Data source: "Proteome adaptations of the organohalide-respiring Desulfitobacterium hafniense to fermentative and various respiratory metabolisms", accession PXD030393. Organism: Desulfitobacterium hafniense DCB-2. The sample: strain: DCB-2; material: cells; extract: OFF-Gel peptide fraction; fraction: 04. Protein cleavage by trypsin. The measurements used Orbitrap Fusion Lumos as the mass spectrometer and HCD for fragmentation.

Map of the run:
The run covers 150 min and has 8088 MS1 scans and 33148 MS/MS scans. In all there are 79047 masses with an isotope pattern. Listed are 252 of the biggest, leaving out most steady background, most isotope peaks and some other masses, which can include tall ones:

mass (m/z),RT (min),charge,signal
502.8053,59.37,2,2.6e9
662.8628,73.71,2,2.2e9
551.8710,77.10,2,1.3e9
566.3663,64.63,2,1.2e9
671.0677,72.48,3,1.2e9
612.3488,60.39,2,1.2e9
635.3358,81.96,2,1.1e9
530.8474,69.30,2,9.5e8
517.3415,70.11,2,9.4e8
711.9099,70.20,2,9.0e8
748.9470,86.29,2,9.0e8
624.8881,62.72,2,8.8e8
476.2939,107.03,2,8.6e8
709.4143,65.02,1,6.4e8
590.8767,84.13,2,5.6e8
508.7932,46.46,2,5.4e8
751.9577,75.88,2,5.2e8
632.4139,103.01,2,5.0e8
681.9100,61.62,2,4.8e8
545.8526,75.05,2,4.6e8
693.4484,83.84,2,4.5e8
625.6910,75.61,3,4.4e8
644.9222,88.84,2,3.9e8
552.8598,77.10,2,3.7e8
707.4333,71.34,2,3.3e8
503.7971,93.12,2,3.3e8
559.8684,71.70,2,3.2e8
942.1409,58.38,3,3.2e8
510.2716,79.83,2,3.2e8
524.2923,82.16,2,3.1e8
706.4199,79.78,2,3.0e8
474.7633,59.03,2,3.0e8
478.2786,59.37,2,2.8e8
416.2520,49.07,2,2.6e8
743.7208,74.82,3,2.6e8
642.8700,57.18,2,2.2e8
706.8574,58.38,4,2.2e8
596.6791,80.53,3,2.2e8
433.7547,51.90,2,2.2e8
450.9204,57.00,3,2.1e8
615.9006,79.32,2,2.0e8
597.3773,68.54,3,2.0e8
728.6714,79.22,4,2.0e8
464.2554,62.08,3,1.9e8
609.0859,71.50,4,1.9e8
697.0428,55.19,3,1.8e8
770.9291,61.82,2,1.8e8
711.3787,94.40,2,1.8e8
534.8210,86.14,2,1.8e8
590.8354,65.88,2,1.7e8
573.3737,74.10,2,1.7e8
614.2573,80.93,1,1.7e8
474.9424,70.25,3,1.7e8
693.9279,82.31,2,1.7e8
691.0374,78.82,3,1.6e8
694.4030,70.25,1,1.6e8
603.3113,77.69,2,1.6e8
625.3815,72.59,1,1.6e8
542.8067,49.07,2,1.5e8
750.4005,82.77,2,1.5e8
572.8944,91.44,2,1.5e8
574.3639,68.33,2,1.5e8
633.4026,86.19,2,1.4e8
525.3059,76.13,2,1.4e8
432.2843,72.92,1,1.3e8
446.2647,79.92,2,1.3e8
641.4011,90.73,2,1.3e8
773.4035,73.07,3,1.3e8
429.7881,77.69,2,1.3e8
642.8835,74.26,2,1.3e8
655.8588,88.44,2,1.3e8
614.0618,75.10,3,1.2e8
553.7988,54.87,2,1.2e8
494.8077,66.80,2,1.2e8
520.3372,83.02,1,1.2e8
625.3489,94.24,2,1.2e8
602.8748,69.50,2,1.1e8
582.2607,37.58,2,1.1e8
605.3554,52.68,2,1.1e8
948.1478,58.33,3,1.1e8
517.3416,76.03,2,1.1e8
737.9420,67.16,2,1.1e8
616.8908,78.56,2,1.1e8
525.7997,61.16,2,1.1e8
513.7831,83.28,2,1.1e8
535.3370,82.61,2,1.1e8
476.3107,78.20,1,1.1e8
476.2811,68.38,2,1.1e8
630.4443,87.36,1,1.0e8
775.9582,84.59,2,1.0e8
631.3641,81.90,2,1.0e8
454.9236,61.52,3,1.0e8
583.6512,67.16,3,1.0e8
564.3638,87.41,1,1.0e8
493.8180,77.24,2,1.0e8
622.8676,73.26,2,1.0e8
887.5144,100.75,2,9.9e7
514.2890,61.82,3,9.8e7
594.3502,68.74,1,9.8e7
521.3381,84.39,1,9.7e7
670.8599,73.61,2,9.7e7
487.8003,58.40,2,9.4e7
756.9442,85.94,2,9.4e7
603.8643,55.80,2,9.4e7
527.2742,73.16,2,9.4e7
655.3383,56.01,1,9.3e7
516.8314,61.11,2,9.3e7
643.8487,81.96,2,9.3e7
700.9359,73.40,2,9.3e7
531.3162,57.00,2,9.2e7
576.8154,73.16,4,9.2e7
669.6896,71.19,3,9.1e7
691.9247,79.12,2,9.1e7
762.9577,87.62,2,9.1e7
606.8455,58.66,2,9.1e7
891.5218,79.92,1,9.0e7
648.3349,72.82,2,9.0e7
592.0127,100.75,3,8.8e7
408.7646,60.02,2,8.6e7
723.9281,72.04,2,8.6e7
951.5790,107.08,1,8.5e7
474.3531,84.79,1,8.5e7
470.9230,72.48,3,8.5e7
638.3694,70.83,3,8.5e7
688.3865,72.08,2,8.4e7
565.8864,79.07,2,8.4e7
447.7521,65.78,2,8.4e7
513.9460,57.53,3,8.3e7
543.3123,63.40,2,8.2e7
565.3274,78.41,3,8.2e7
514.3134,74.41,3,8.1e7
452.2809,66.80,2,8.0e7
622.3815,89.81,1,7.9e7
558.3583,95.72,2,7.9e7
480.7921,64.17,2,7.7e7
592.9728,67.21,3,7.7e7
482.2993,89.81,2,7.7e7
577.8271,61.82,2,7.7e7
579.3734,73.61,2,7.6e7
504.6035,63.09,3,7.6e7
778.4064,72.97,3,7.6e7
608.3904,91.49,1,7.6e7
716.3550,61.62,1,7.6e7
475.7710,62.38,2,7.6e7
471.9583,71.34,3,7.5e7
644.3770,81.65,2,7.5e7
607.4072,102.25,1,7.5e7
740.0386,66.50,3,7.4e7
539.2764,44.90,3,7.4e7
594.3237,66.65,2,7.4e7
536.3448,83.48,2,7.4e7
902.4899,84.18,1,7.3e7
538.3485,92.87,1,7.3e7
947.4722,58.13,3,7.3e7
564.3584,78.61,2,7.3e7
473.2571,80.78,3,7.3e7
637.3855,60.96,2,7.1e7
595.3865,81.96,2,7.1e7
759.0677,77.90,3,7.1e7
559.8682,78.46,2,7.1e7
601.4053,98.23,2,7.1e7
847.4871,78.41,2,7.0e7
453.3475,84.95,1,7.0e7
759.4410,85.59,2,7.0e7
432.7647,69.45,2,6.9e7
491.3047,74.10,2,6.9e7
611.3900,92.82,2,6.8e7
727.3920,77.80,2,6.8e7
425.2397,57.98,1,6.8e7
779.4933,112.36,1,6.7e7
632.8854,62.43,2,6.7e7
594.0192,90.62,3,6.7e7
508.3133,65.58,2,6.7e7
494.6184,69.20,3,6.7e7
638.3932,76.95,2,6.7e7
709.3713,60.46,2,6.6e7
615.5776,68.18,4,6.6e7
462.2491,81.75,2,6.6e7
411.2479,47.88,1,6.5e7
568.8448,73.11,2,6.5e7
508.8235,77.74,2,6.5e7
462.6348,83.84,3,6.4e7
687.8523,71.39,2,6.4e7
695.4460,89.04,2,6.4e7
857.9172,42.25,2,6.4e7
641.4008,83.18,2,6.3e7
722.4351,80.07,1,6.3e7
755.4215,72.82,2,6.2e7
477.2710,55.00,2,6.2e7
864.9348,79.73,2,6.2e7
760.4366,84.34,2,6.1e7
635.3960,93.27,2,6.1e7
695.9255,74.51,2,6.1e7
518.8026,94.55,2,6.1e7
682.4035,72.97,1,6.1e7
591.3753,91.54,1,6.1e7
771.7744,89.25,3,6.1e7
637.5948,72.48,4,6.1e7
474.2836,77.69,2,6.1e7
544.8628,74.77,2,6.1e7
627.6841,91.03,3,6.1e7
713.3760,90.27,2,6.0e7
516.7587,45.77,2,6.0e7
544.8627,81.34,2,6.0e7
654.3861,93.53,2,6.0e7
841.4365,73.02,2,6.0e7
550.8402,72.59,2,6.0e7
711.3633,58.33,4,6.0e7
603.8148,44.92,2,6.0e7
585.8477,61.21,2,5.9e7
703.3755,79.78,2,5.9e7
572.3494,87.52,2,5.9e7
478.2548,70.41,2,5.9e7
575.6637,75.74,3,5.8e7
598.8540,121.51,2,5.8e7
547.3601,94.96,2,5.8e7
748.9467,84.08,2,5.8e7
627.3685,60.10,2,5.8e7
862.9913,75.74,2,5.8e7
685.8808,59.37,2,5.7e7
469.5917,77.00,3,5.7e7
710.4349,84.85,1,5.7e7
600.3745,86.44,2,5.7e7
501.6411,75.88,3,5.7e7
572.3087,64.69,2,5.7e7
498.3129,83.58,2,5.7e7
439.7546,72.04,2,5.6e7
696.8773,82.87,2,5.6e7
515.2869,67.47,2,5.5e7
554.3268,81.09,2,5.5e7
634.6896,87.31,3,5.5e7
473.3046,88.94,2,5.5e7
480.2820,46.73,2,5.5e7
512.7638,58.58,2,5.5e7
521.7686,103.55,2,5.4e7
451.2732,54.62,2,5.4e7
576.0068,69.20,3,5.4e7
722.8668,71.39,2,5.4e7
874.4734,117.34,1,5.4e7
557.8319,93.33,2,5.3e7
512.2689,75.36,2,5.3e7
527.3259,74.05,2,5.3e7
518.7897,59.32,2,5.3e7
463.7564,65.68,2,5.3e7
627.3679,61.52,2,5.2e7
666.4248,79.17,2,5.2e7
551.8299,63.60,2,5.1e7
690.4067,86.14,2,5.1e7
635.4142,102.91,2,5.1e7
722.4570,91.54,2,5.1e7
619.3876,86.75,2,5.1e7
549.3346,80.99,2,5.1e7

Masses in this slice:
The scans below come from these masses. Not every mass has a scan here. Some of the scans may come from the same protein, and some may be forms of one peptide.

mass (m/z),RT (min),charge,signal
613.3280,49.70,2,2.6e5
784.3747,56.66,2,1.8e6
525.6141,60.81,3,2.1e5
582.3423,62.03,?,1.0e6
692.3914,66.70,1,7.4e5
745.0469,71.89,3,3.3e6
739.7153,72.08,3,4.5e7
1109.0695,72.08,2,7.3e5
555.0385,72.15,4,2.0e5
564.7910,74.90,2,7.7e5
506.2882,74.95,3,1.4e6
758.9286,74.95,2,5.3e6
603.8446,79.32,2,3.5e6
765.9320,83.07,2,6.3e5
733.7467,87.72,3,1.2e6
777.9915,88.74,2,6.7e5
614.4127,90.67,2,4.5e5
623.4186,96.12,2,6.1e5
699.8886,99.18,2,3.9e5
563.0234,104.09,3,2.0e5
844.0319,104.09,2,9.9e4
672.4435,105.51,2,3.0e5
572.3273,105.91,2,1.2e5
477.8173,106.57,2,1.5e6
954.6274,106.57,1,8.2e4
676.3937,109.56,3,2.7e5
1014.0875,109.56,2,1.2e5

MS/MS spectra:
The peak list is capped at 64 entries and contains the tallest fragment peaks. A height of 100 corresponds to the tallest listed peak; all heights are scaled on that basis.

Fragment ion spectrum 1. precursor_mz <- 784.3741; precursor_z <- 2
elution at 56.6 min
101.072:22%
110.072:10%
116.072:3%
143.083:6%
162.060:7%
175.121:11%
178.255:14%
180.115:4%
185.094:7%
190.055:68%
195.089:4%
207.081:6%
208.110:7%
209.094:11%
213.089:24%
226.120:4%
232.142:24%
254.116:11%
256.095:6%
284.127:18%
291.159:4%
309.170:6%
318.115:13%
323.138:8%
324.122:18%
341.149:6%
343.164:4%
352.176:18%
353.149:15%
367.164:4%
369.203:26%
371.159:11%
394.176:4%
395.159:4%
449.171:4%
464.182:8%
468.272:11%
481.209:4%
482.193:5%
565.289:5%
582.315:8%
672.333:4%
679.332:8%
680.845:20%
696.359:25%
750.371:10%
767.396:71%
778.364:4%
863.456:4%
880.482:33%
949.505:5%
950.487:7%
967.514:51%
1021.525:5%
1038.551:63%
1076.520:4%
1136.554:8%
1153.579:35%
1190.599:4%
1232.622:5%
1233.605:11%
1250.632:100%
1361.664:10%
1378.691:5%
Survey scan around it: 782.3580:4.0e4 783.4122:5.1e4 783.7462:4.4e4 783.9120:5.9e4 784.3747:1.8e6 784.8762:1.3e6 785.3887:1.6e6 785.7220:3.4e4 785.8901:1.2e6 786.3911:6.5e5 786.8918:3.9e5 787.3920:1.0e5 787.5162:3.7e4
Match: [Acetyl]-M[Oxidation]QPDASIANNVHGR
Chance of being right: 0.99
Labelled peaks:
- 101.072: Imm-Q
- 110.072: Imm-H
- 162.060: a1
- 175.121: y1
- 185.094: int PD-CO
- 190.055: b1
- 195.089: int HG
- 213.089: int PD
- 226.120: int QP
- 232.142: y2
- 254.116: b2-CH4SO
- 284.127: int PDA
- 318.115: b2
- 341.149: int QPD
- 352.176: y3-NH3
- 369.203: y3
- 371.159: int PDAS
- 468.272: y4
- 565.289: y5-NH3
- 582.315: y5
- 679.332: y6-NH3
- 680.845: y13-H2O++
- 696.359: y6
- 750.371: y7-NH3
- 767.396: y7
- 863.456: y8-NH3
- 880.482: y8
- 949.505: y9-H2O
- 950.487: y9-NH3
- 967.514: y9
- 1021.525: y10-NH3
- 1038.551: y10
- 1136.554: y11-NH3
- 1153.579: y11
- 1232.622: y12-H2O
- 1233.605: y12-NH3
- 1250.632: y12
- 1361.664: y13-NH3
- 1378.691: y13

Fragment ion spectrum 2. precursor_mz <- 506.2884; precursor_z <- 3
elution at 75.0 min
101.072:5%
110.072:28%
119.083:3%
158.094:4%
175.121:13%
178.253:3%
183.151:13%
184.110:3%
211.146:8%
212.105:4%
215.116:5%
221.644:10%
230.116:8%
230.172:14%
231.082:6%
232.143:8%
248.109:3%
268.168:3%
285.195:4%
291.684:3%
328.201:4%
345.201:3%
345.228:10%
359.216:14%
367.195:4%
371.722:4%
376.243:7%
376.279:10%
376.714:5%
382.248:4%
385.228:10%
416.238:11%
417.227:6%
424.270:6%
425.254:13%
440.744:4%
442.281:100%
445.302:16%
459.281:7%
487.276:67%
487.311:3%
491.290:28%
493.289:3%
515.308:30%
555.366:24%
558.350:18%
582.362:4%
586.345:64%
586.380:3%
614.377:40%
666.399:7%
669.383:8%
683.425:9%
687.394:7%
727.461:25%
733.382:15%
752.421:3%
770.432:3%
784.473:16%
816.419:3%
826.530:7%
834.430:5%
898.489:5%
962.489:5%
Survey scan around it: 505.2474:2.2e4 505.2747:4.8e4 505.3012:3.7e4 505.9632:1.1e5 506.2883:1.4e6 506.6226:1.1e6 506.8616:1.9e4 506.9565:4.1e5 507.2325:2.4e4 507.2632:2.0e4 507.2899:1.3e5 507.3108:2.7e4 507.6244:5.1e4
Match: [TMT6plex]-EQVM[Oxidation]TQIPLGR
Chance of being right: 0.99
Labelled peaks:
- 101.072: Imm-Q
- 158.094: y1-NH3
- 175.121: y1
- 183.151: int IP-CO
- 211.146: int IP
- 212.105: int TQ-H2O
- 215.116: y2-NH3
- 221.644: y4++
- 230.116: int TQ
- 230.172: intact tag
- 232.143: y2
- 268.168: int PLG
- 328.201: y3-NH3
- 345.228: y3
- 359.216: b1
- 424.270: y4-H2O
- 425.254: y4-NH3
- 442.281: y4
- 459.281: a2
- 487.276: b2
- 555.366: y5
- 558.350: a3
- 586.345: b3
- 666.399: y6-NH3
- 669.383: b4-CH4SO
- 683.425: y6
- 733.382: b4
- 770.432: b5-CH4SO
- 784.473: y7
- 816.419: b5-H2O
- 834.430: b5
- 898.489: b6-CH4SO
- 962.489: b6

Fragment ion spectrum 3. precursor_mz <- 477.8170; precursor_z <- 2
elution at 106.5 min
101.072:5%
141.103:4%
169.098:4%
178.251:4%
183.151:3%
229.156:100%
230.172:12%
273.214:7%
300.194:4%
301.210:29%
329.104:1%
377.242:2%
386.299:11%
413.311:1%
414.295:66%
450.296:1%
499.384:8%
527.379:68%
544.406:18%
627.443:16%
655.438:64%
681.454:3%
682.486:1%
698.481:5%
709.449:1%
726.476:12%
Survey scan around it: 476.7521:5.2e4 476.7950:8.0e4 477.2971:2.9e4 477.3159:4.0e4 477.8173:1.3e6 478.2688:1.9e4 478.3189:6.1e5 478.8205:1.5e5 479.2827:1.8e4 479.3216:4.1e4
Match: [TMT6plex]-ALLQAPL
Chance of being right: 0.95
Labelled peaks:
- 101.072: Imm-Q
- 141.103: int AP-CO
- 169.098: int AP
- 229.156: y2
- 230.172: intact tag
- 273.214: a1
- 300.194: y3
- 301.210: b1
- 386.299: a2
- 414.295: b2
- 499.384: a3
- 527.379: b3
- 627.443: a4
- 655.438: b4
- 698.481: a5
- 709.449: b5-NH3
- 726.476: b5

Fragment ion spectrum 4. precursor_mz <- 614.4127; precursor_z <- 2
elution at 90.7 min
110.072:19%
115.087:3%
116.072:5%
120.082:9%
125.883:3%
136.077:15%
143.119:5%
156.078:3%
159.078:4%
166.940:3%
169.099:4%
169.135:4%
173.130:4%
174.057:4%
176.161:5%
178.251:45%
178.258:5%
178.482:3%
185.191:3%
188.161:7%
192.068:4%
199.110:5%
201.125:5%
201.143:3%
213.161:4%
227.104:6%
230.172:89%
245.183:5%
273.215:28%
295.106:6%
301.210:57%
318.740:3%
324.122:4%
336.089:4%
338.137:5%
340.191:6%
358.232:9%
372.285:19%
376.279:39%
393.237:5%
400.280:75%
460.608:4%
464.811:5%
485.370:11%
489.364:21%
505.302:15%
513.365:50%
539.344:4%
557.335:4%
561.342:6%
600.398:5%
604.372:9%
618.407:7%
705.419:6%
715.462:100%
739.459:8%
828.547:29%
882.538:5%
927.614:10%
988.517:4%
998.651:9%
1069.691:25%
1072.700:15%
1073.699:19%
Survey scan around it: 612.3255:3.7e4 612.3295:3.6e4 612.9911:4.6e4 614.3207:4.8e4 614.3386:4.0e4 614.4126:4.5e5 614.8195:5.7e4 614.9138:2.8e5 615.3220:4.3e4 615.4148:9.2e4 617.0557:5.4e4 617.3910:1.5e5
Match: [TMT6plex]-AVLPELK[TMT6plex]
Chance of being right: 0.99
Labelled peaks:
- 199.110: int PE-CO
- 213.161: int VL
- 227.104: int PE
- 230.172: intact tag
- 273.215: a1
- 301.210: b1
- 340.191: int LPE
- 358.232: y4++
- 372.285: a2
- 376.279: y1
- 400.280: b2
- 485.370: a3
- 489.364: y2
- 513.365: b3
- 600.398: y3-H2O
- 618.407: y3
- 715.462: y4
- 739.459: b5
- 828.547: y5
- 927.614: y6

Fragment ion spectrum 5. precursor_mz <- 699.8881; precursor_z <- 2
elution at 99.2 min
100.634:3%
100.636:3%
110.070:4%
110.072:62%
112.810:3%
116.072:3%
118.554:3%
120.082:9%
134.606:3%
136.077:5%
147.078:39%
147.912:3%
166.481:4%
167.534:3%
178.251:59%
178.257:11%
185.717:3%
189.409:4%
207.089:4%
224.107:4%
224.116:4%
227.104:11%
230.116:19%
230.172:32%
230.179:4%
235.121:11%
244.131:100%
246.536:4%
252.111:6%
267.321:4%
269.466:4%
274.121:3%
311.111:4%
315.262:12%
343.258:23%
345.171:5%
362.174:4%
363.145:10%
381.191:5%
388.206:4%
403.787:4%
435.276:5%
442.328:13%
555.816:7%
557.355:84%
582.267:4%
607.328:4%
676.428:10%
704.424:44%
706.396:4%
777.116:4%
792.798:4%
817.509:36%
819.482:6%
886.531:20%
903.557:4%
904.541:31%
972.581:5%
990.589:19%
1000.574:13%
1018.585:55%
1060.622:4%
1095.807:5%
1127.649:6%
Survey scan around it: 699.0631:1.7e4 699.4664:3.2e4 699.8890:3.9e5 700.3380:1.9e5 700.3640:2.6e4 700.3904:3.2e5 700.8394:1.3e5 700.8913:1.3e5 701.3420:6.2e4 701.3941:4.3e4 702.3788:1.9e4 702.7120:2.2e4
Match: [TMT6plex]-IVDFLSNHPQ
Chance of being right: 0.99
Labelled peaks:
- 110.072: Imm-H
- 120.082: Imm-F
- 147.078: y1
- 224.116: int NH-CO
- 227.104: y2-NH3
- 230.172: intact tag
- 235.121: int HP
- 244.131: y2
- 252.111: int NH
- 315.262: a1
- 343.258: b1
- 362.174: int VDF
- 381.191: y3
- 442.328: b2
- 557.355: b3
- 582.267: y5
- 676.428: a4
- 704.424: b4
- 817.509: b5
- 886.531: b6-H2O
- 904.541: b6
- 990.589: a7
- 1000.574: b7-H2O
- 1018.585: b7

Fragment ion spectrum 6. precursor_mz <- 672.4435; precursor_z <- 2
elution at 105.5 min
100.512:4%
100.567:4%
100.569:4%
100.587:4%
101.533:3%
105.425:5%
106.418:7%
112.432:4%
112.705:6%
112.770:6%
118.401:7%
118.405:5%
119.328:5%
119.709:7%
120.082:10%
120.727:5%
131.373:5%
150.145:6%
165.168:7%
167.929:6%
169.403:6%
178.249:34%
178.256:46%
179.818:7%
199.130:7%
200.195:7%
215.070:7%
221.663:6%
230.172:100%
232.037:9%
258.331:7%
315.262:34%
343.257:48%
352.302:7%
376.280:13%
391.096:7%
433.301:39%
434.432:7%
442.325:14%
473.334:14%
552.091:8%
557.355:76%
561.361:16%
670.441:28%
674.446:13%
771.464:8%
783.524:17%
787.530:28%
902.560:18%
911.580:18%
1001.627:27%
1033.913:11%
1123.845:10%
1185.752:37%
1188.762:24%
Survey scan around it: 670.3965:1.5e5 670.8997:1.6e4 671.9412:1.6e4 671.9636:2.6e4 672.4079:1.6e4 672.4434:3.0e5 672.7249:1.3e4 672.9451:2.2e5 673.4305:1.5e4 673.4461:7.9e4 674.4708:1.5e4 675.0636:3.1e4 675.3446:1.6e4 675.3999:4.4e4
Match: [TMT6plex]-LVDLLQGK[TMT6plex]
Chance of being right: 0.99
Labelled peaks:
- 230.172: intact tag
- 315.262: a1
- 343.257: b1
- 376.280: y1
- 433.301: y2
- 442.325: b2
- 557.355: b3
- 561.361: y3
- 670.441: b4
- 674.446: y4
- 783.524: b5
- 787.530: y5
- 902.560: y6
- 911.580: b6
- 1001.627: y7

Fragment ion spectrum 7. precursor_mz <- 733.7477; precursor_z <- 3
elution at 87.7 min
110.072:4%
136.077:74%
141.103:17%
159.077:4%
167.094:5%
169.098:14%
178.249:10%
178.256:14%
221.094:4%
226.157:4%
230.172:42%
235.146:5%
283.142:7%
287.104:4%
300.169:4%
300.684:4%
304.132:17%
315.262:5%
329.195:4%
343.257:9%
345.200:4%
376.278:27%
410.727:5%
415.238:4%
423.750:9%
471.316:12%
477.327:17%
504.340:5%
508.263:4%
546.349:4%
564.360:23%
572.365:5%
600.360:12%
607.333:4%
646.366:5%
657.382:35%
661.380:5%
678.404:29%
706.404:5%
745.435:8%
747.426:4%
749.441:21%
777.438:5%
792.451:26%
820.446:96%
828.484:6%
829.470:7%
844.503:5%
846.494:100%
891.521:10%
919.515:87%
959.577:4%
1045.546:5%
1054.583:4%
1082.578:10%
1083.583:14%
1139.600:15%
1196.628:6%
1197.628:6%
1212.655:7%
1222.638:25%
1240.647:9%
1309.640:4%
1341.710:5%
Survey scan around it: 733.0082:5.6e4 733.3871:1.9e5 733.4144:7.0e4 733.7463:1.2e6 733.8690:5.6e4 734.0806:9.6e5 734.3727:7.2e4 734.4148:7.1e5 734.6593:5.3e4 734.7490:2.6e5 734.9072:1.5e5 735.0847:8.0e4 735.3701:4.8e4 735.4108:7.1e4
Match: [TMT6plex]-IQEGYVYGTLPANSTK[TMT6plex]
Chance of being right: 0.99
Labelled peaks:
- 136.077: Imm-Y
- 141.103: int PA-CO
- 159.077: int GT
- 169.098: int PA
- 221.094: int GY
- 230.172: intact tag
- 283.142: int PAN
- 315.262: a1
- 343.257: b1
- 376.278: y1
- 415.238: y6-NH3++
- 423.750: y6++
- 471.316: b2
- 477.327: y2
- 546.349: y3-H2O
- 564.360: y3
- 572.365: a3
- 600.360: b3
- 657.382: b4
- 661.380: y4-NH3
- 678.404: y4
- 749.441: y5
- 792.451: a5
- 820.446: b5
- 828.484: y6-H2O
- 829.470: y6-NH3
- 846.494: y6
- 891.521: a6
- 919.515: b6
- 959.577: y7
- 1054.583: a7
- 1082.578: b7
- 1139.600: b8
- 1212.655: a9
- 1222.638: b9-H2O
- 1240.647: b9

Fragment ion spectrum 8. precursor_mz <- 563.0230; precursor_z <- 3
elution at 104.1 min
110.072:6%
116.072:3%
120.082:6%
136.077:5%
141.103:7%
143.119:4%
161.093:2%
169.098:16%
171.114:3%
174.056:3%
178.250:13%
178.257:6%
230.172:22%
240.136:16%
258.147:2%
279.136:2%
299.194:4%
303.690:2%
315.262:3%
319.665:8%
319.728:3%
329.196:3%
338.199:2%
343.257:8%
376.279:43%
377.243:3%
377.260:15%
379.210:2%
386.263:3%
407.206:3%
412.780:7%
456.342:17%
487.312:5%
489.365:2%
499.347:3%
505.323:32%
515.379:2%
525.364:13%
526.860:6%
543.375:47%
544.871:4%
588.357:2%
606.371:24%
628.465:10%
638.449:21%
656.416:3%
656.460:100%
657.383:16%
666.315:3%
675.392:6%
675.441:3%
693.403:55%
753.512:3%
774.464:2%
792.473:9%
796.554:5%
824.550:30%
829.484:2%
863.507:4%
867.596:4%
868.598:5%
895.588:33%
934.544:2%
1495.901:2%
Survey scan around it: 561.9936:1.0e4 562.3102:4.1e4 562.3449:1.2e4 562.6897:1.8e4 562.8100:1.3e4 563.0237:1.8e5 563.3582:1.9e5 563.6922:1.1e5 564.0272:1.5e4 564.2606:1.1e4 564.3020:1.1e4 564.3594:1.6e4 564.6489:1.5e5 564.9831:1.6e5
Match: [TMT6plex]-LLSLPAAVSTEK[TMT6plex]
Chance of being right: 0.99
Labelled peaks:
- 141.103: int PA-CO
- 143.119: int AV-CO
- 169.098: int PA
- 171.114: int AV
- 230.172: intact tag
- 240.136: int PAA
- 258.147: int AVS
- 303.690: y3++
- 315.262: a1
- 338.199: y4-H2O++
- 343.257: b1
- 376.279: y1
- 456.342: b2
- 487.312: y2-H2O
- 505.323: y2
- 515.379: a3
- 525.364: b3-H2O
- 543.375: b3
- 588.357: y3-H2O
- 606.371: y3
- 628.465: a4
- 638.449: b4-H2O
- 656.460: b4
- 675.392: y4-H2O
- 693.403: y4
- 753.512: b5
- 774.464: y5-H2O
- 792.473: y5
- 796.554: a6
- 824.550: b6
- 863.507: y6
- 867.596: a7
- 895.588: b7
- 934.544: y7

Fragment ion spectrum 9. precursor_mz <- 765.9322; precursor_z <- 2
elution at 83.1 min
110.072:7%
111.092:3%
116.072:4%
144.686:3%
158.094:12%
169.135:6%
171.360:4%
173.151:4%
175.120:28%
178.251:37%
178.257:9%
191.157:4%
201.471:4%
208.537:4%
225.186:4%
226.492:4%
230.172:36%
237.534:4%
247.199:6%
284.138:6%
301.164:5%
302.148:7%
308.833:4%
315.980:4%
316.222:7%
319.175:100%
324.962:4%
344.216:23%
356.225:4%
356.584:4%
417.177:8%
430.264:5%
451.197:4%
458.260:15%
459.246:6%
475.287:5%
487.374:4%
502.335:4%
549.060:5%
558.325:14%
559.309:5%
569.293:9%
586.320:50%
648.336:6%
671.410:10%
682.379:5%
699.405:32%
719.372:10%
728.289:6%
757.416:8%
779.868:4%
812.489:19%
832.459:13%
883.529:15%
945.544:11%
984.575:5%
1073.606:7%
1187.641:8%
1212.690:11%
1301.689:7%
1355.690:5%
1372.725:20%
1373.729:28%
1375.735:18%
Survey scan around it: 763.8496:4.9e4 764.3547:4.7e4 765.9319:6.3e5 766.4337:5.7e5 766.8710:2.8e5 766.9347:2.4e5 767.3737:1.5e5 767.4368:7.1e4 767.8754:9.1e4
Match: [TMT6plex]-NNQIIATLDGSR
Chance of being right: 0.99
Labelled peaks:
- 158.094: y1-NH3
- 175.120: y1
- 230.172: intact tag
- 301.164: y3-H2O
- 302.148: y3-NH3
- 316.222: a1
- 319.175: y3
- 344.216: b1
- 417.177: y4-NH3
- 430.264: a2
- 458.260: b2
- 558.325: a3
- 569.293: b3-NH3
- 586.320: b3
- 648.336: y6
- 671.410: a4
- 682.379: b4-NH3
- 699.405: b4
- 719.372: y7
- 757.416: prec-NH3++
- 812.489: b5
- 832.459: y8
- 883.529: b6
- 945.544: y9
- 984.575: b7
- 1073.606: y10
- 1187.641: y11
- 1212.690: b9

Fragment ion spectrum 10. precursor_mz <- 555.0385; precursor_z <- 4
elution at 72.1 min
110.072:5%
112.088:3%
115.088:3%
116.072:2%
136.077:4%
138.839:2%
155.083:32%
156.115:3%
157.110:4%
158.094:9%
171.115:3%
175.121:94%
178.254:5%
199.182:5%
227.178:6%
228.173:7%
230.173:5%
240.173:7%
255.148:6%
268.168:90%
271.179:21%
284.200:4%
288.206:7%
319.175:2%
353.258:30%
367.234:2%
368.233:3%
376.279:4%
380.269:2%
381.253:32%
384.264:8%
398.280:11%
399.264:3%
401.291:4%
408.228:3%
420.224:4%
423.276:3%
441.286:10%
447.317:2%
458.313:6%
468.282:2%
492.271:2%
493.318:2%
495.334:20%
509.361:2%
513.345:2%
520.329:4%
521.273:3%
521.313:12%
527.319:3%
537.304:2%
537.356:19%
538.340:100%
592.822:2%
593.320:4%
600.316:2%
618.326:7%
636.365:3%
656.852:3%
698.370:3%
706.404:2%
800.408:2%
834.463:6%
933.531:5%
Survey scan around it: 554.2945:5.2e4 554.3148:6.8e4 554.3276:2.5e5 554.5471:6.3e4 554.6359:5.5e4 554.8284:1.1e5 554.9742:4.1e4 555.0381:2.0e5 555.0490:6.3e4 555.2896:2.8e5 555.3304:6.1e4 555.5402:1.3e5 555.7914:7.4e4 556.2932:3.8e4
Match: [TMT6plex]-FDTLQVHGGQTADPTTGSR
Chance of being right: 0.99
Labelled peaks:
- 110.072: Imm-H
- 112.088: Imm-R-NH3
- 157.110: y1-H2O
- 158.094: y1-NH3
- 175.121: y1
- 230.173: intact tag
- 319.175: y3
- 420.224: y4
- 492.271: b2
- 521.273: y5
- 592.822: b9++
- 593.320: b3
- 600.316: y6-H2O
- 618.326: y6
- 656.852: b10++
- 698.370: b11-H2O++
- 706.404: b4
- 800.408: b13++
- 834.463: b5
- 933.531: b6

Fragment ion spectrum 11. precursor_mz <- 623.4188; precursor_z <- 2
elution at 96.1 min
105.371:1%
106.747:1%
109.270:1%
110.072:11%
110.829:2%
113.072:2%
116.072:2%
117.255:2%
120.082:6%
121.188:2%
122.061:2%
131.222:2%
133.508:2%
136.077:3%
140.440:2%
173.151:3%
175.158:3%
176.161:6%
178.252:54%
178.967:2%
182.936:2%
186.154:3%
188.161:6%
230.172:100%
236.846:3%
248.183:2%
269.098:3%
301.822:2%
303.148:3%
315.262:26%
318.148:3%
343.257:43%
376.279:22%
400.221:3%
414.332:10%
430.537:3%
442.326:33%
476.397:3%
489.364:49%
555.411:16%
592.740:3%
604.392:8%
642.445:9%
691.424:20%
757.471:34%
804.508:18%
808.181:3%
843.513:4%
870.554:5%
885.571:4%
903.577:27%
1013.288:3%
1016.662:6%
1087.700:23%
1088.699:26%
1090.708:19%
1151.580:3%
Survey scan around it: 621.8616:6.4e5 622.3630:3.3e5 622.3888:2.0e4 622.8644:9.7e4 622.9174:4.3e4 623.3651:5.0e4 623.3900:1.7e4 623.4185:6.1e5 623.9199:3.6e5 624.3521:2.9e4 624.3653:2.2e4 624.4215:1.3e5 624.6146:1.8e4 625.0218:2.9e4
Match: [TMT6plex]-IVLSDLK[TMT6plex]
Chance of being right: 0.99
Labelled peaks:
- 230.172: intact tag
- 315.262: a1
- 343.257: b1
- 376.279: y1
- 414.332: a2
- 442.326: b2
- 489.364: y2
- 555.411: b3
- 604.392: y3
- 642.445: b4
- 691.424: y4
- 757.471: b5
- 804.508: y5
- 870.554: b6
- 885.571: y6-H2O
- 903.577: y6

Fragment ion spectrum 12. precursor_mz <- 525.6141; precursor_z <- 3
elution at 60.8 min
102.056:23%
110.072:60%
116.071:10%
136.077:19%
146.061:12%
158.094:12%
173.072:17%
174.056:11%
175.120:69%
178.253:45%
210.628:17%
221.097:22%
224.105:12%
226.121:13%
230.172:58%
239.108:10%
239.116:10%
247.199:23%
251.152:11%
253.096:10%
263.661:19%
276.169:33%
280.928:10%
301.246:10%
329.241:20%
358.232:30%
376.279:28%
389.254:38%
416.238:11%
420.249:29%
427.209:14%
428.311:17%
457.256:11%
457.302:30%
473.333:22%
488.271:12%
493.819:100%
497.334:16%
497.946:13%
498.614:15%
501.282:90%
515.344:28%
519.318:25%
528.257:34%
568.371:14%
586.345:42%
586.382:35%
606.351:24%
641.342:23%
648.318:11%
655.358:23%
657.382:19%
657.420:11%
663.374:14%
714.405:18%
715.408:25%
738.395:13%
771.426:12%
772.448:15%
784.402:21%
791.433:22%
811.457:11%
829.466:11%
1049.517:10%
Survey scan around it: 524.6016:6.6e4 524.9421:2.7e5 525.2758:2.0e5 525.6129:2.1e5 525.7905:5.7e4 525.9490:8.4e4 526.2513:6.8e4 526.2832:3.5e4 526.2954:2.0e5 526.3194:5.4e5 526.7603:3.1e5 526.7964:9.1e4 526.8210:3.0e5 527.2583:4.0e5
Match: [TMT6plex]-W[Trp->Kynurenin]VSGQEEHITR
Chance of being right: 0.90
Labelled peaks:
- 102.056: Imm-E
- 110.072: Imm-H
- 158.094: y1-NH3
- 175.120: y1
- 230.172: intact tag
- 263.661: y4++
- 276.169: y2
- 389.254: y3
- 420.249: b1
- 519.318: b2
- 606.351: b3
- 655.358: y5
- 663.374: b4
- 784.402: y6
- 791.433: b5
- 1049.517: b7

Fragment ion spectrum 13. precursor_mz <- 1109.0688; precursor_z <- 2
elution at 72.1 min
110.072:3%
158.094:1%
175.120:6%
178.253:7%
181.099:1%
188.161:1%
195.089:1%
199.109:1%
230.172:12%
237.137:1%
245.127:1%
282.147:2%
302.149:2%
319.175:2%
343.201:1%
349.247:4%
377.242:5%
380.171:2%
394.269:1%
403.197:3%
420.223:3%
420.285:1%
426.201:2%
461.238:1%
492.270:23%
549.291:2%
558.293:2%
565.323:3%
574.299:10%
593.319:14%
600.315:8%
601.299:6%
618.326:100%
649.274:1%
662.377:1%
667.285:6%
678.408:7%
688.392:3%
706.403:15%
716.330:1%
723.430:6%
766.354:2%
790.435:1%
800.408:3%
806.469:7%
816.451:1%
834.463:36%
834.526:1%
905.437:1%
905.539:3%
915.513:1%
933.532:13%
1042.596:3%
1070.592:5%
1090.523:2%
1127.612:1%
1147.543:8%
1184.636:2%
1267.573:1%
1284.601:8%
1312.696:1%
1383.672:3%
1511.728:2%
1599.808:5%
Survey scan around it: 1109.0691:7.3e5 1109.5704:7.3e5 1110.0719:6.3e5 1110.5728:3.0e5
Same neutral mass as scan 10, in a different charge state and at about the same time. Recurring here: scan 10's b4, b5, b6, b13++, y1, y3, y4 and y6.
Match: [TMT6plex]-FDTLQVHGGQTADPTTGSR
Chance of being right: 0.99
Labelled peaks:
- 110.072: Imm-H
- 158.094: y1-NH3
- 175.120: y1
- 181.099: int PT-H2O
- 195.089: int HG
- 199.109: int PT
- 230.172: intact tag
- 237.137: int VH
- 245.127: y2-NH3
- 302.149: y3-NH3
- 319.175: y3
- 343.201: int TLQ
- 349.247: a1
- 377.242: b1
- 380.171: int HGGQ
- 403.197: y4-NH3
- 420.223: y4
- 492.270: b2
- 565.323: a3
- 593.319: b3
- 600.315: y6-H2O
- 601.299: y6-NH3
- 618.326: y6
- 678.408: a4
- 688.392: b4-H2O
- 706.403: b4
- 716.330: y7-NH3
- 800.408: b13++
- 806.469: a5
- 816.451: b5-H2O
- 834.463: b5
- 905.437: y9
- 905.539: a6
- 915.513: b6-H2O
- 933.532: b6
- 1042.596: a7
- 1070.592: b7
- 1090.523: y11
- 1127.612: b8
- 1147.543: y12
- 1184.636: b9
- 1267.573: y13-NH3
- 1284.601: y13
- 1312.696: b10
- 1383.672: y14
- 1511.728: y15
- 1599.808: b13

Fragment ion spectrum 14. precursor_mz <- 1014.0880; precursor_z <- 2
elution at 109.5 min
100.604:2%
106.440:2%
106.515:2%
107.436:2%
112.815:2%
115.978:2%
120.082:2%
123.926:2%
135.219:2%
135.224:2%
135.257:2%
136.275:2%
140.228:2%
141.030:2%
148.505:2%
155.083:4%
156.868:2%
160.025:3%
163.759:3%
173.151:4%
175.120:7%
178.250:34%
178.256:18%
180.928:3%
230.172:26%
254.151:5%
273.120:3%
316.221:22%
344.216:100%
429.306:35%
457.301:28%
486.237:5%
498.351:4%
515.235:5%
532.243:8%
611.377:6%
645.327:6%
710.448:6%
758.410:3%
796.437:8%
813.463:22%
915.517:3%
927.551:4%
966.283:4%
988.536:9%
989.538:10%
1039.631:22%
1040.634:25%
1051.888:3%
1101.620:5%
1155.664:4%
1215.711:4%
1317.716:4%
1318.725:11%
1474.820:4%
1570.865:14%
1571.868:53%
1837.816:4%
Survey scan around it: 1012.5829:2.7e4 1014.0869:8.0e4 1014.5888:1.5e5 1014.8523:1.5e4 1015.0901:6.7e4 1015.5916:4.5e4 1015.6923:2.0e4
Match: [TMT6plex]-NIPGVYDIIPVGSQGIR
Chance of being right: 0.99
Labelled peaks:
- 155.083: int PG
- 175.120: y1
- 230.172: intact tag
- 254.151: int PGV
- 273.120: int GSQ
- 316.221: a1
- 344.216: b1
- 429.306: a2
- 457.301: b2
- 532.243: int PGVYD
- 611.377: b4
- 645.327: int PGVYDI
- 710.448: b5
- 796.437: y8-NH3
- 813.463: y8
- 988.536: b7
- 989.538: b7 M+1
- 1039.631: y10
- 1040.634: y10 M+1
- 1101.620: b8
- 1317.716: y12
- 1570.865: y15

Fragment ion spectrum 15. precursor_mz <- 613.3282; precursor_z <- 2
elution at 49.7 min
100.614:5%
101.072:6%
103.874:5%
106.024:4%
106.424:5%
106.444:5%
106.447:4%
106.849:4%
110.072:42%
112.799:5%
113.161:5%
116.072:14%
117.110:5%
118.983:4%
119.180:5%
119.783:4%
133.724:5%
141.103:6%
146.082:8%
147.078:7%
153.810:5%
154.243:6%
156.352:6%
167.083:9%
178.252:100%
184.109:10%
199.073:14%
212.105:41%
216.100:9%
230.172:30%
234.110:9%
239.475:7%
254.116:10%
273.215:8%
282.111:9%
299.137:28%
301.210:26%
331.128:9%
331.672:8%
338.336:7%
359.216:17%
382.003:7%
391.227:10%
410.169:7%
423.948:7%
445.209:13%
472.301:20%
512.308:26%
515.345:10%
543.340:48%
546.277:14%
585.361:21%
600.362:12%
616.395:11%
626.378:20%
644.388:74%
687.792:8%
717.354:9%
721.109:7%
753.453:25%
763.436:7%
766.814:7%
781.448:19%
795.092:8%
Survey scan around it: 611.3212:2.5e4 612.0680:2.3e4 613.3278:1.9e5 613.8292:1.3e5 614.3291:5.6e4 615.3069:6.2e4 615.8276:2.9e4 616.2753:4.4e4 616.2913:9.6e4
Match: [TMT6plex]-ELATHPNSQ
Chance of being right: 0.99
Labelled peaks:
- 101.072: Imm-Q
- 110.072: Imm-H
- 147.078: y1
- 216.100: y2-H2O
- 230.172: intact tag
- 234.110: y2
- 299.137: int PNS
- 331.128: y3-NH3
- 359.216: b1
- 391.227: b5++
- 445.209: y4
- 472.301: b2
- 515.345: a3
- 543.340: b3
- 616.395: a4
- 626.378: b4-H2O
- 644.388: b4
- 753.453: a5
- 763.436: b5-H2O
- 781.448: b5

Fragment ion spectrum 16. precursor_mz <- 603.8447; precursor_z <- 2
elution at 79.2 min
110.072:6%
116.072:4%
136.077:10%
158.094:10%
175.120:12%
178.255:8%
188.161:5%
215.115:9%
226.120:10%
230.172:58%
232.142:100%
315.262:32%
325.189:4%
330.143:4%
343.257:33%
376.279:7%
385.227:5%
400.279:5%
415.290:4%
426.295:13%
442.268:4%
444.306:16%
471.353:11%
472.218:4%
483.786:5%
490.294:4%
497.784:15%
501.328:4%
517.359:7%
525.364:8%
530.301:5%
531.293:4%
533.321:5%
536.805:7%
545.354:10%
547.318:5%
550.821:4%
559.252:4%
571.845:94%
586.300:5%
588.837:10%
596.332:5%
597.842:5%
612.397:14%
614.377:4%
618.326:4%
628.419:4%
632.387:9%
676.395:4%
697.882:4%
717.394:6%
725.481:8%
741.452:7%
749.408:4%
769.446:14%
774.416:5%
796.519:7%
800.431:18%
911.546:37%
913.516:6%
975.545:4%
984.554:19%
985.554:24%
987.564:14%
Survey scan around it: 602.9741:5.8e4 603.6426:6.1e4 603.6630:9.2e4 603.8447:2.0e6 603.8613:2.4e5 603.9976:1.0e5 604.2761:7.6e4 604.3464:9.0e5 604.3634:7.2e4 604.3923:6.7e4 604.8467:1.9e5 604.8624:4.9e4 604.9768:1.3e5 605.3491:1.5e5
Match: [TMT6plex]-LM[Oxidation]VSLADGR
Chance of being right: 0.99
Labelled peaks:
- 158.094: y1-NH3
- 175.120: y1
- 215.115: y2-NH3
- 230.172: intact tag
- 232.142: y2
- 315.262: a1
- 330.143: y3-NH3
- 343.257: b1
- 426.295: b2-CH4SO
- 490.294: b2
- 525.364: b3-CH4SO
- 531.293: y5
- 571.845: prec-CH4SO++
- 612.397: b4-CH4SO
- 618.326: y6
- 676.395: b4
- 717.394: y7
- 725.481: b5-CH4SO
- 796.519: b6-CH4SO
- 800.431: y8-CH4SO
- 911.546: b7-CH4SO
- 975.545: b7

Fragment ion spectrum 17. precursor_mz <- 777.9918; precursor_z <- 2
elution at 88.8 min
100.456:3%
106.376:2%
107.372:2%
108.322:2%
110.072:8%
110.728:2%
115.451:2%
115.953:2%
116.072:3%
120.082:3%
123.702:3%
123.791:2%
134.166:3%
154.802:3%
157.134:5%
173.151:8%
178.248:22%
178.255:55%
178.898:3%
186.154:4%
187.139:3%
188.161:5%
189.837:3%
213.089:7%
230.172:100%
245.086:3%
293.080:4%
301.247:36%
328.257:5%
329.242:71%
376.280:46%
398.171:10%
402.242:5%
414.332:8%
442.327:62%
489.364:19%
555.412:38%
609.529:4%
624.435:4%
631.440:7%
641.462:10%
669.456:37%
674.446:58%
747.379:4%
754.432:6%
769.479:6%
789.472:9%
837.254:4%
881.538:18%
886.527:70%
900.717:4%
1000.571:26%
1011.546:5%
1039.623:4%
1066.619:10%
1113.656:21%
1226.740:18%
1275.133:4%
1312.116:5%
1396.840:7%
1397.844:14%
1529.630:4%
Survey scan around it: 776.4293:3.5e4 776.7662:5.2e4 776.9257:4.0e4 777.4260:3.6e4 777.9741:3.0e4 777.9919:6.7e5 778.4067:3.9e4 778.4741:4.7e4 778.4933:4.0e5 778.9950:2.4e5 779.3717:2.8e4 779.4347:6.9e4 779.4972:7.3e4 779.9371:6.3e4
Match: [TMT6plex]-VILNPDGQIK[TMT6plex]
Chance of being right: 0.99
Labelled peaks:
- 213.089: int PD
- 230.172: intact tag
- 301.247: a1
- 329.242: b1
- 376.280: y1
- 398.171: int PDGQ
- 414.332: a2
- 442.327: b2
- 489.364: y2
- 555.412: b3
- 641.462: a4
- 669.456: b4
- 674.446: y4
- 769.479: prec-NH3++
- 789.472: y5
- 881.538: b6
- 886.527: y6
- 1000.571: y7
- 1066.619: b8
- 1113.656: y8
- 1226.740: y9

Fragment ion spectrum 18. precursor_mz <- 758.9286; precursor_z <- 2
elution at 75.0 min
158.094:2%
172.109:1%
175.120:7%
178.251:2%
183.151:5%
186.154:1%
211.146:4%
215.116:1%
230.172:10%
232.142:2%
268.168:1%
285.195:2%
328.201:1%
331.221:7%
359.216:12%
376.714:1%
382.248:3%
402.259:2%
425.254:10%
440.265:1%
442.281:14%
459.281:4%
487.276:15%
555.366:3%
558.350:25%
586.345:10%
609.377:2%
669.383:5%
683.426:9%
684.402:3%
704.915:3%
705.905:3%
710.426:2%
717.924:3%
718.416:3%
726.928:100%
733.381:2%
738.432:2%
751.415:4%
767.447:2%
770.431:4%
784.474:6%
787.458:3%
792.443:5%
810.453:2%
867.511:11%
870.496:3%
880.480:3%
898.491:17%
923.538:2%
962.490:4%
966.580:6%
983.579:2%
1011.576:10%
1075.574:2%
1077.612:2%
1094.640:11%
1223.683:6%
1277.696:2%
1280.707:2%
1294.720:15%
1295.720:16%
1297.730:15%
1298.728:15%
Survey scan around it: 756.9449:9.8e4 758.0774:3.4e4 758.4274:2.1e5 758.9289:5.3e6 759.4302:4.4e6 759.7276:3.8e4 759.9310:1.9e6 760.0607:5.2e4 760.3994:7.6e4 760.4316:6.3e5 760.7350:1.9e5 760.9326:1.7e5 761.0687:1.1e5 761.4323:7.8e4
The same neutral mass as scan 2, at another charge and at about the same time. The peaks in common include that scan's b4, b6, y1, y2, y4, y5, y6 and y7.
Match: [TMT6plex]-EQVM[Oxidation]TQIPLGR
Chance of being right: 0.99
Labelled peaks:
- 158.094: y1-NH3
- 175.120: y1
- 215.116: y2-NH3
- 230.172: intact tag
- 232.142: y2
- 268.168: int PLG
- 328.201: y3-NH3
- 331.221: a1
- 359.216: b1
- 425.254: y4-NH3
- 442.281: y4
- 459.281: a2
- 487.276: b2
- 555.366: y5
- 558.350: a3
- 586.345: b3
- 669.383: b4-CH4SO
- 683.426: y6
- 726.928: prec-CH4SO++
- 733.381: b4
- 767.447: y7-NH3
- 770.431: b5-CH4SO
- 784.474: y7
- 867.511: y8-CH4SO
- 898.491: b6-CH4SO
- 962.490: b6
- 966.580: y9-CH4SO
- 1011.576: b7-CH4SO
- 1075.574: b7
- 1094.640: y10-CH4SO

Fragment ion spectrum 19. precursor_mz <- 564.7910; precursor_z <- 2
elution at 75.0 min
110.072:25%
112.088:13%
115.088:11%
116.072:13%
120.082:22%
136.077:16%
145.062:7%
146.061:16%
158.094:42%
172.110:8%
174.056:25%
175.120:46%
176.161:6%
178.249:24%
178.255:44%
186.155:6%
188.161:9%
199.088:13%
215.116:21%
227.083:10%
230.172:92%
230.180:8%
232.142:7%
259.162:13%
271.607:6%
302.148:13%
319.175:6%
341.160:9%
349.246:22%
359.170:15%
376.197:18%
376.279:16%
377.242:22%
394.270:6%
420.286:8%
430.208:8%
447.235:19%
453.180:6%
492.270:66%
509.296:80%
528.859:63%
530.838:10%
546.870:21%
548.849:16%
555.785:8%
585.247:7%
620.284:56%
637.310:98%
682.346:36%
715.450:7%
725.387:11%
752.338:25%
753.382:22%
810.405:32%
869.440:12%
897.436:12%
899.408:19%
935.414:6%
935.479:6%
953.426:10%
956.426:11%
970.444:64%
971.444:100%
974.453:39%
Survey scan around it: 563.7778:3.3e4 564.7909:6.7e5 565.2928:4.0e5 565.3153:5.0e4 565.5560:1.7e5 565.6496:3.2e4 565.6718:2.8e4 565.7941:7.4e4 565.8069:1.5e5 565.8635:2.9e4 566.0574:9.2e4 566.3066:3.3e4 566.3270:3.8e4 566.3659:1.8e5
Match: [TMT6plex]-FDW[Trp->Kynurenin]AGSGR
Chance of being right: 0.90
Labelled peaks:
- 112.088: Imm-R-NH3
- 120.082: Imm-F
- 145.062: int GS
- 158.094: y1-NH3
- 175.120: y1
- 215.116: y2-NH3
- 230.172: intact tag
- 232.142: y2
- 302.148: y3-NH3
- 319.175: y3
- 349.246: a1
- 359.170: y4-NH3
- 376.197: y4
- 377.242: b1
- 430.208: y5-NH3
- 447.235: y5
- 492.270: b2
- 555.785: prec-H2O++
- 620.284: y6-NH3
- 637.310: y6
- 682.346: b3
- 725.387: a4
- 752.338: y7
- 753.382: b4
- 810.405: b5
- 869.440: a6
- 897.436: b6

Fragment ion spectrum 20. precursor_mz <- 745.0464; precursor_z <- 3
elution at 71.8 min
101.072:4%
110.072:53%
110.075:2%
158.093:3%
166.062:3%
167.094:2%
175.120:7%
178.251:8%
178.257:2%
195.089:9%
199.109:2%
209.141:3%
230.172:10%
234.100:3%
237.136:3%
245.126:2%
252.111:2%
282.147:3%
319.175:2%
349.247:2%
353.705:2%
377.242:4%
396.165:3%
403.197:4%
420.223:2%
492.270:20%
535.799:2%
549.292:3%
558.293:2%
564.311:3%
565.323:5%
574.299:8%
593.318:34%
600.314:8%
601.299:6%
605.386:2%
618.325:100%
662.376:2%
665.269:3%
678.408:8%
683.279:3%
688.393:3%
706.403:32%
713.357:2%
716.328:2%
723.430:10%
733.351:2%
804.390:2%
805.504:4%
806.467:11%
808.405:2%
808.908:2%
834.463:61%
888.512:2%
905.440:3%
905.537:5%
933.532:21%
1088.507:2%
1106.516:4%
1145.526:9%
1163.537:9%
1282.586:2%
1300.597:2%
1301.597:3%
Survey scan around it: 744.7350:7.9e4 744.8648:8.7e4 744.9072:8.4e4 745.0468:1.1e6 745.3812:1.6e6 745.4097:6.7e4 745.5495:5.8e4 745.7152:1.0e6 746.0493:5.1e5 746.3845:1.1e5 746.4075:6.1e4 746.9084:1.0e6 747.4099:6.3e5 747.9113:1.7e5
Match: unknown

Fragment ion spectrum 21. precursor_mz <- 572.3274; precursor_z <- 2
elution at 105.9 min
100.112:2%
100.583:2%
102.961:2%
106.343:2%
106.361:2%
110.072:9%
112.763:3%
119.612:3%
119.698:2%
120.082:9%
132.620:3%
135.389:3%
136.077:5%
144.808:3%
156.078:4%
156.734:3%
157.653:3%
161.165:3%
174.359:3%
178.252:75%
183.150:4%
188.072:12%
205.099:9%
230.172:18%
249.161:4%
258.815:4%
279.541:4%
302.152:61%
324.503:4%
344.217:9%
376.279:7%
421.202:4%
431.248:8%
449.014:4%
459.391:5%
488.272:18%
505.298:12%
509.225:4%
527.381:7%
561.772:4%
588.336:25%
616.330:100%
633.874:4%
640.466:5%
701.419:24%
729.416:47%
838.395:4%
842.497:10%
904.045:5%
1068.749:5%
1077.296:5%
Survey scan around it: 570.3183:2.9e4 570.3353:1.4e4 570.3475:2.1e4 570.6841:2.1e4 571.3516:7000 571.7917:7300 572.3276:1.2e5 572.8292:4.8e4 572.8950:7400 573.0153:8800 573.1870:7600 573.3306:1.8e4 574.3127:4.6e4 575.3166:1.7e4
Match: [TMT6plex]-NSGQIIPW
Chance of being right: 0.99
Labelled peaks:
- 205.099: y1
- 230.172: intact tag
- 302.152: y2
- 344.217: b1
- 431.248: b2
- 488.272: b3
- 588.336: a4
- 616.330: b4
- 701.419: a5
- 729.416: b5
- 842.497: b6

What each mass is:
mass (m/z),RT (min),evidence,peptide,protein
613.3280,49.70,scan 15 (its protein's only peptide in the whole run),[TMT6plex]-ELATHPNSQ,metN (rests on one peptide)
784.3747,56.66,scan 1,[Acetyl]-M[Oxidation]QPDASIANNVHGR,"Efflux transporter, RND family, MFP subunit (B8FP75)"
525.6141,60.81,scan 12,[TMT6plex]-W[Trp->Kynurenin]VSGQEEHITR,Short-chain dehydrogenase/reductase SDR (B8G2K9)
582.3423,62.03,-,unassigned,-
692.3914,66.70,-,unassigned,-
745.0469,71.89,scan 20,unassigned,-
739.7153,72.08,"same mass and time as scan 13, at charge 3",[TMT6plex]-FDTLQVHGGQTADPTTGSR,O-acetylhomoserine/O-acetylserine sulfhydrylase (B8G0Z0)
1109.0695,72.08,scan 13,[TMT6plex]-FDTLQVHGGQTADPTTGSR,O-acetylhomoserine/O-acetylserine sulfhydrylase (B8G0Z0)
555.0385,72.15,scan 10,[TMT6plex]-FDTLQVHGGQTADPTTGSR,O-acetylhomoserine/O-acetylserine sulfhydrylase (B8G0Z0)
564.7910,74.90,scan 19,[TMT6plex]-FDW[Trp->Kynurenin]AGSGR,O-acetylhomoserine/O-acetylserine sulfhydrylase (B8G0Z0)
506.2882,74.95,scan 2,[TMT6plex]-EQVM[Oxidation]TQIPLGR,3-oxoacyl-[acyl-carrier-protein] reductase (B8FRS3)
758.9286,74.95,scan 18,[TMT6plex]-EQVM[Oxidation]TQIPLGR,3-oxoacyl-[acyl-carrier-protein] reductase (B8FRS3)
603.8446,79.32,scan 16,[TMT6plex]-LM[Oxidation]VSLADGR,2-alkenal reductase (B8G0H3)
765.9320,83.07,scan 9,[TMT6plex]-NNQIIATLDGSR,Uncharacterized protein (B8FRR3)
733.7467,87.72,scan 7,[TMT6plex]-IQEGYVYGTLPANSTK[TMT6plex],pepT
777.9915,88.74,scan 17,[TMT6plex]-VILNPDGQIK[TMT6plex],"Efflux transporter, RND family, MFP subunit (B8FP75)"
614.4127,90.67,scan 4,[TMT6plex]-AVLPELK[TMT6plex],Agmatinase (B8FZG3)
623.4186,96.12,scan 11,[TMT6plex]-IVLSDLK[TMT6plex],Uncharacterized protein (B8FRR3)
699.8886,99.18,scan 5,[TMT6plex]-IVDFLSNHPQ,O-acetylhomoserine/O-acetylserine sulfhydrylase (B8G0Z0)
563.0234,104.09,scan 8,[TMT6plex]-LLSLPAAVSTEK[TMT6plex],PurM-like N-terminal domain-containing protein (B8FSB8)
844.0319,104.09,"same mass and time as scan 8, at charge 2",[TMT6plex]-LLSLPAAVSTEK[TMT6plex],PurM-like N-terminal domain-containing protein (B8FSB8)
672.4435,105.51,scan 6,[TMT6plex]-LVDLLQGK[TMT6plex],Ferredoxin (B8G2H8)
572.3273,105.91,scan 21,[TMT6plex]-NSGQIIPW,4Fe-4S ferredoxin iron-sulfur binding domain protein (B8FVV4)
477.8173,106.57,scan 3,[TMT6plex]-ALLQAPL,Nitroreductase (B8G1R6)
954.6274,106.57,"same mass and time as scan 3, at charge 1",[TMT6plex]-ALLQAPL,Nitroreductase (B8G1R6)
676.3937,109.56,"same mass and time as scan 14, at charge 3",[TMT6plex]-NIPGVYDIIPVGSQGIR,PurM-like N-terminal domain-containing protein (B8FSB8)
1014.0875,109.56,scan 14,[TMT6plex]-NIPGVYDIIPVGSQGIR,PurM-like N-terminal domain-containing protein (B8FSB8)

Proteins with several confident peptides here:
- Scans 1 and 17: 2 peptides of Efflux transporter, RND family, MFP subunit (Dhaf_1550, B8FP75). These scans cover residues 1-14 and 392-401 of its 413 residues.
- Scans 5, 10, 13 and 19: 3 peptides of O-acetylhomoserine/O-acetylserine sulfhydrylase (Dhaf_1146, B8G0Z0). These scans cover residues 8-26, 228-235 and 305-314 of its 429 residues.
- Scans 8 and 14: 2 peptides of PurM-like N-terminal domain-containing protein (Dhaf_3890, B8FSB8). These scans cover residues 94-105 and 169-185 of its 257 residues.
- Scans 9 and 11: 2 peptides of Uncharacterized protein (Dhaf_3807, B8FRR3). These scans cover residues 253-271 of its 342 residues.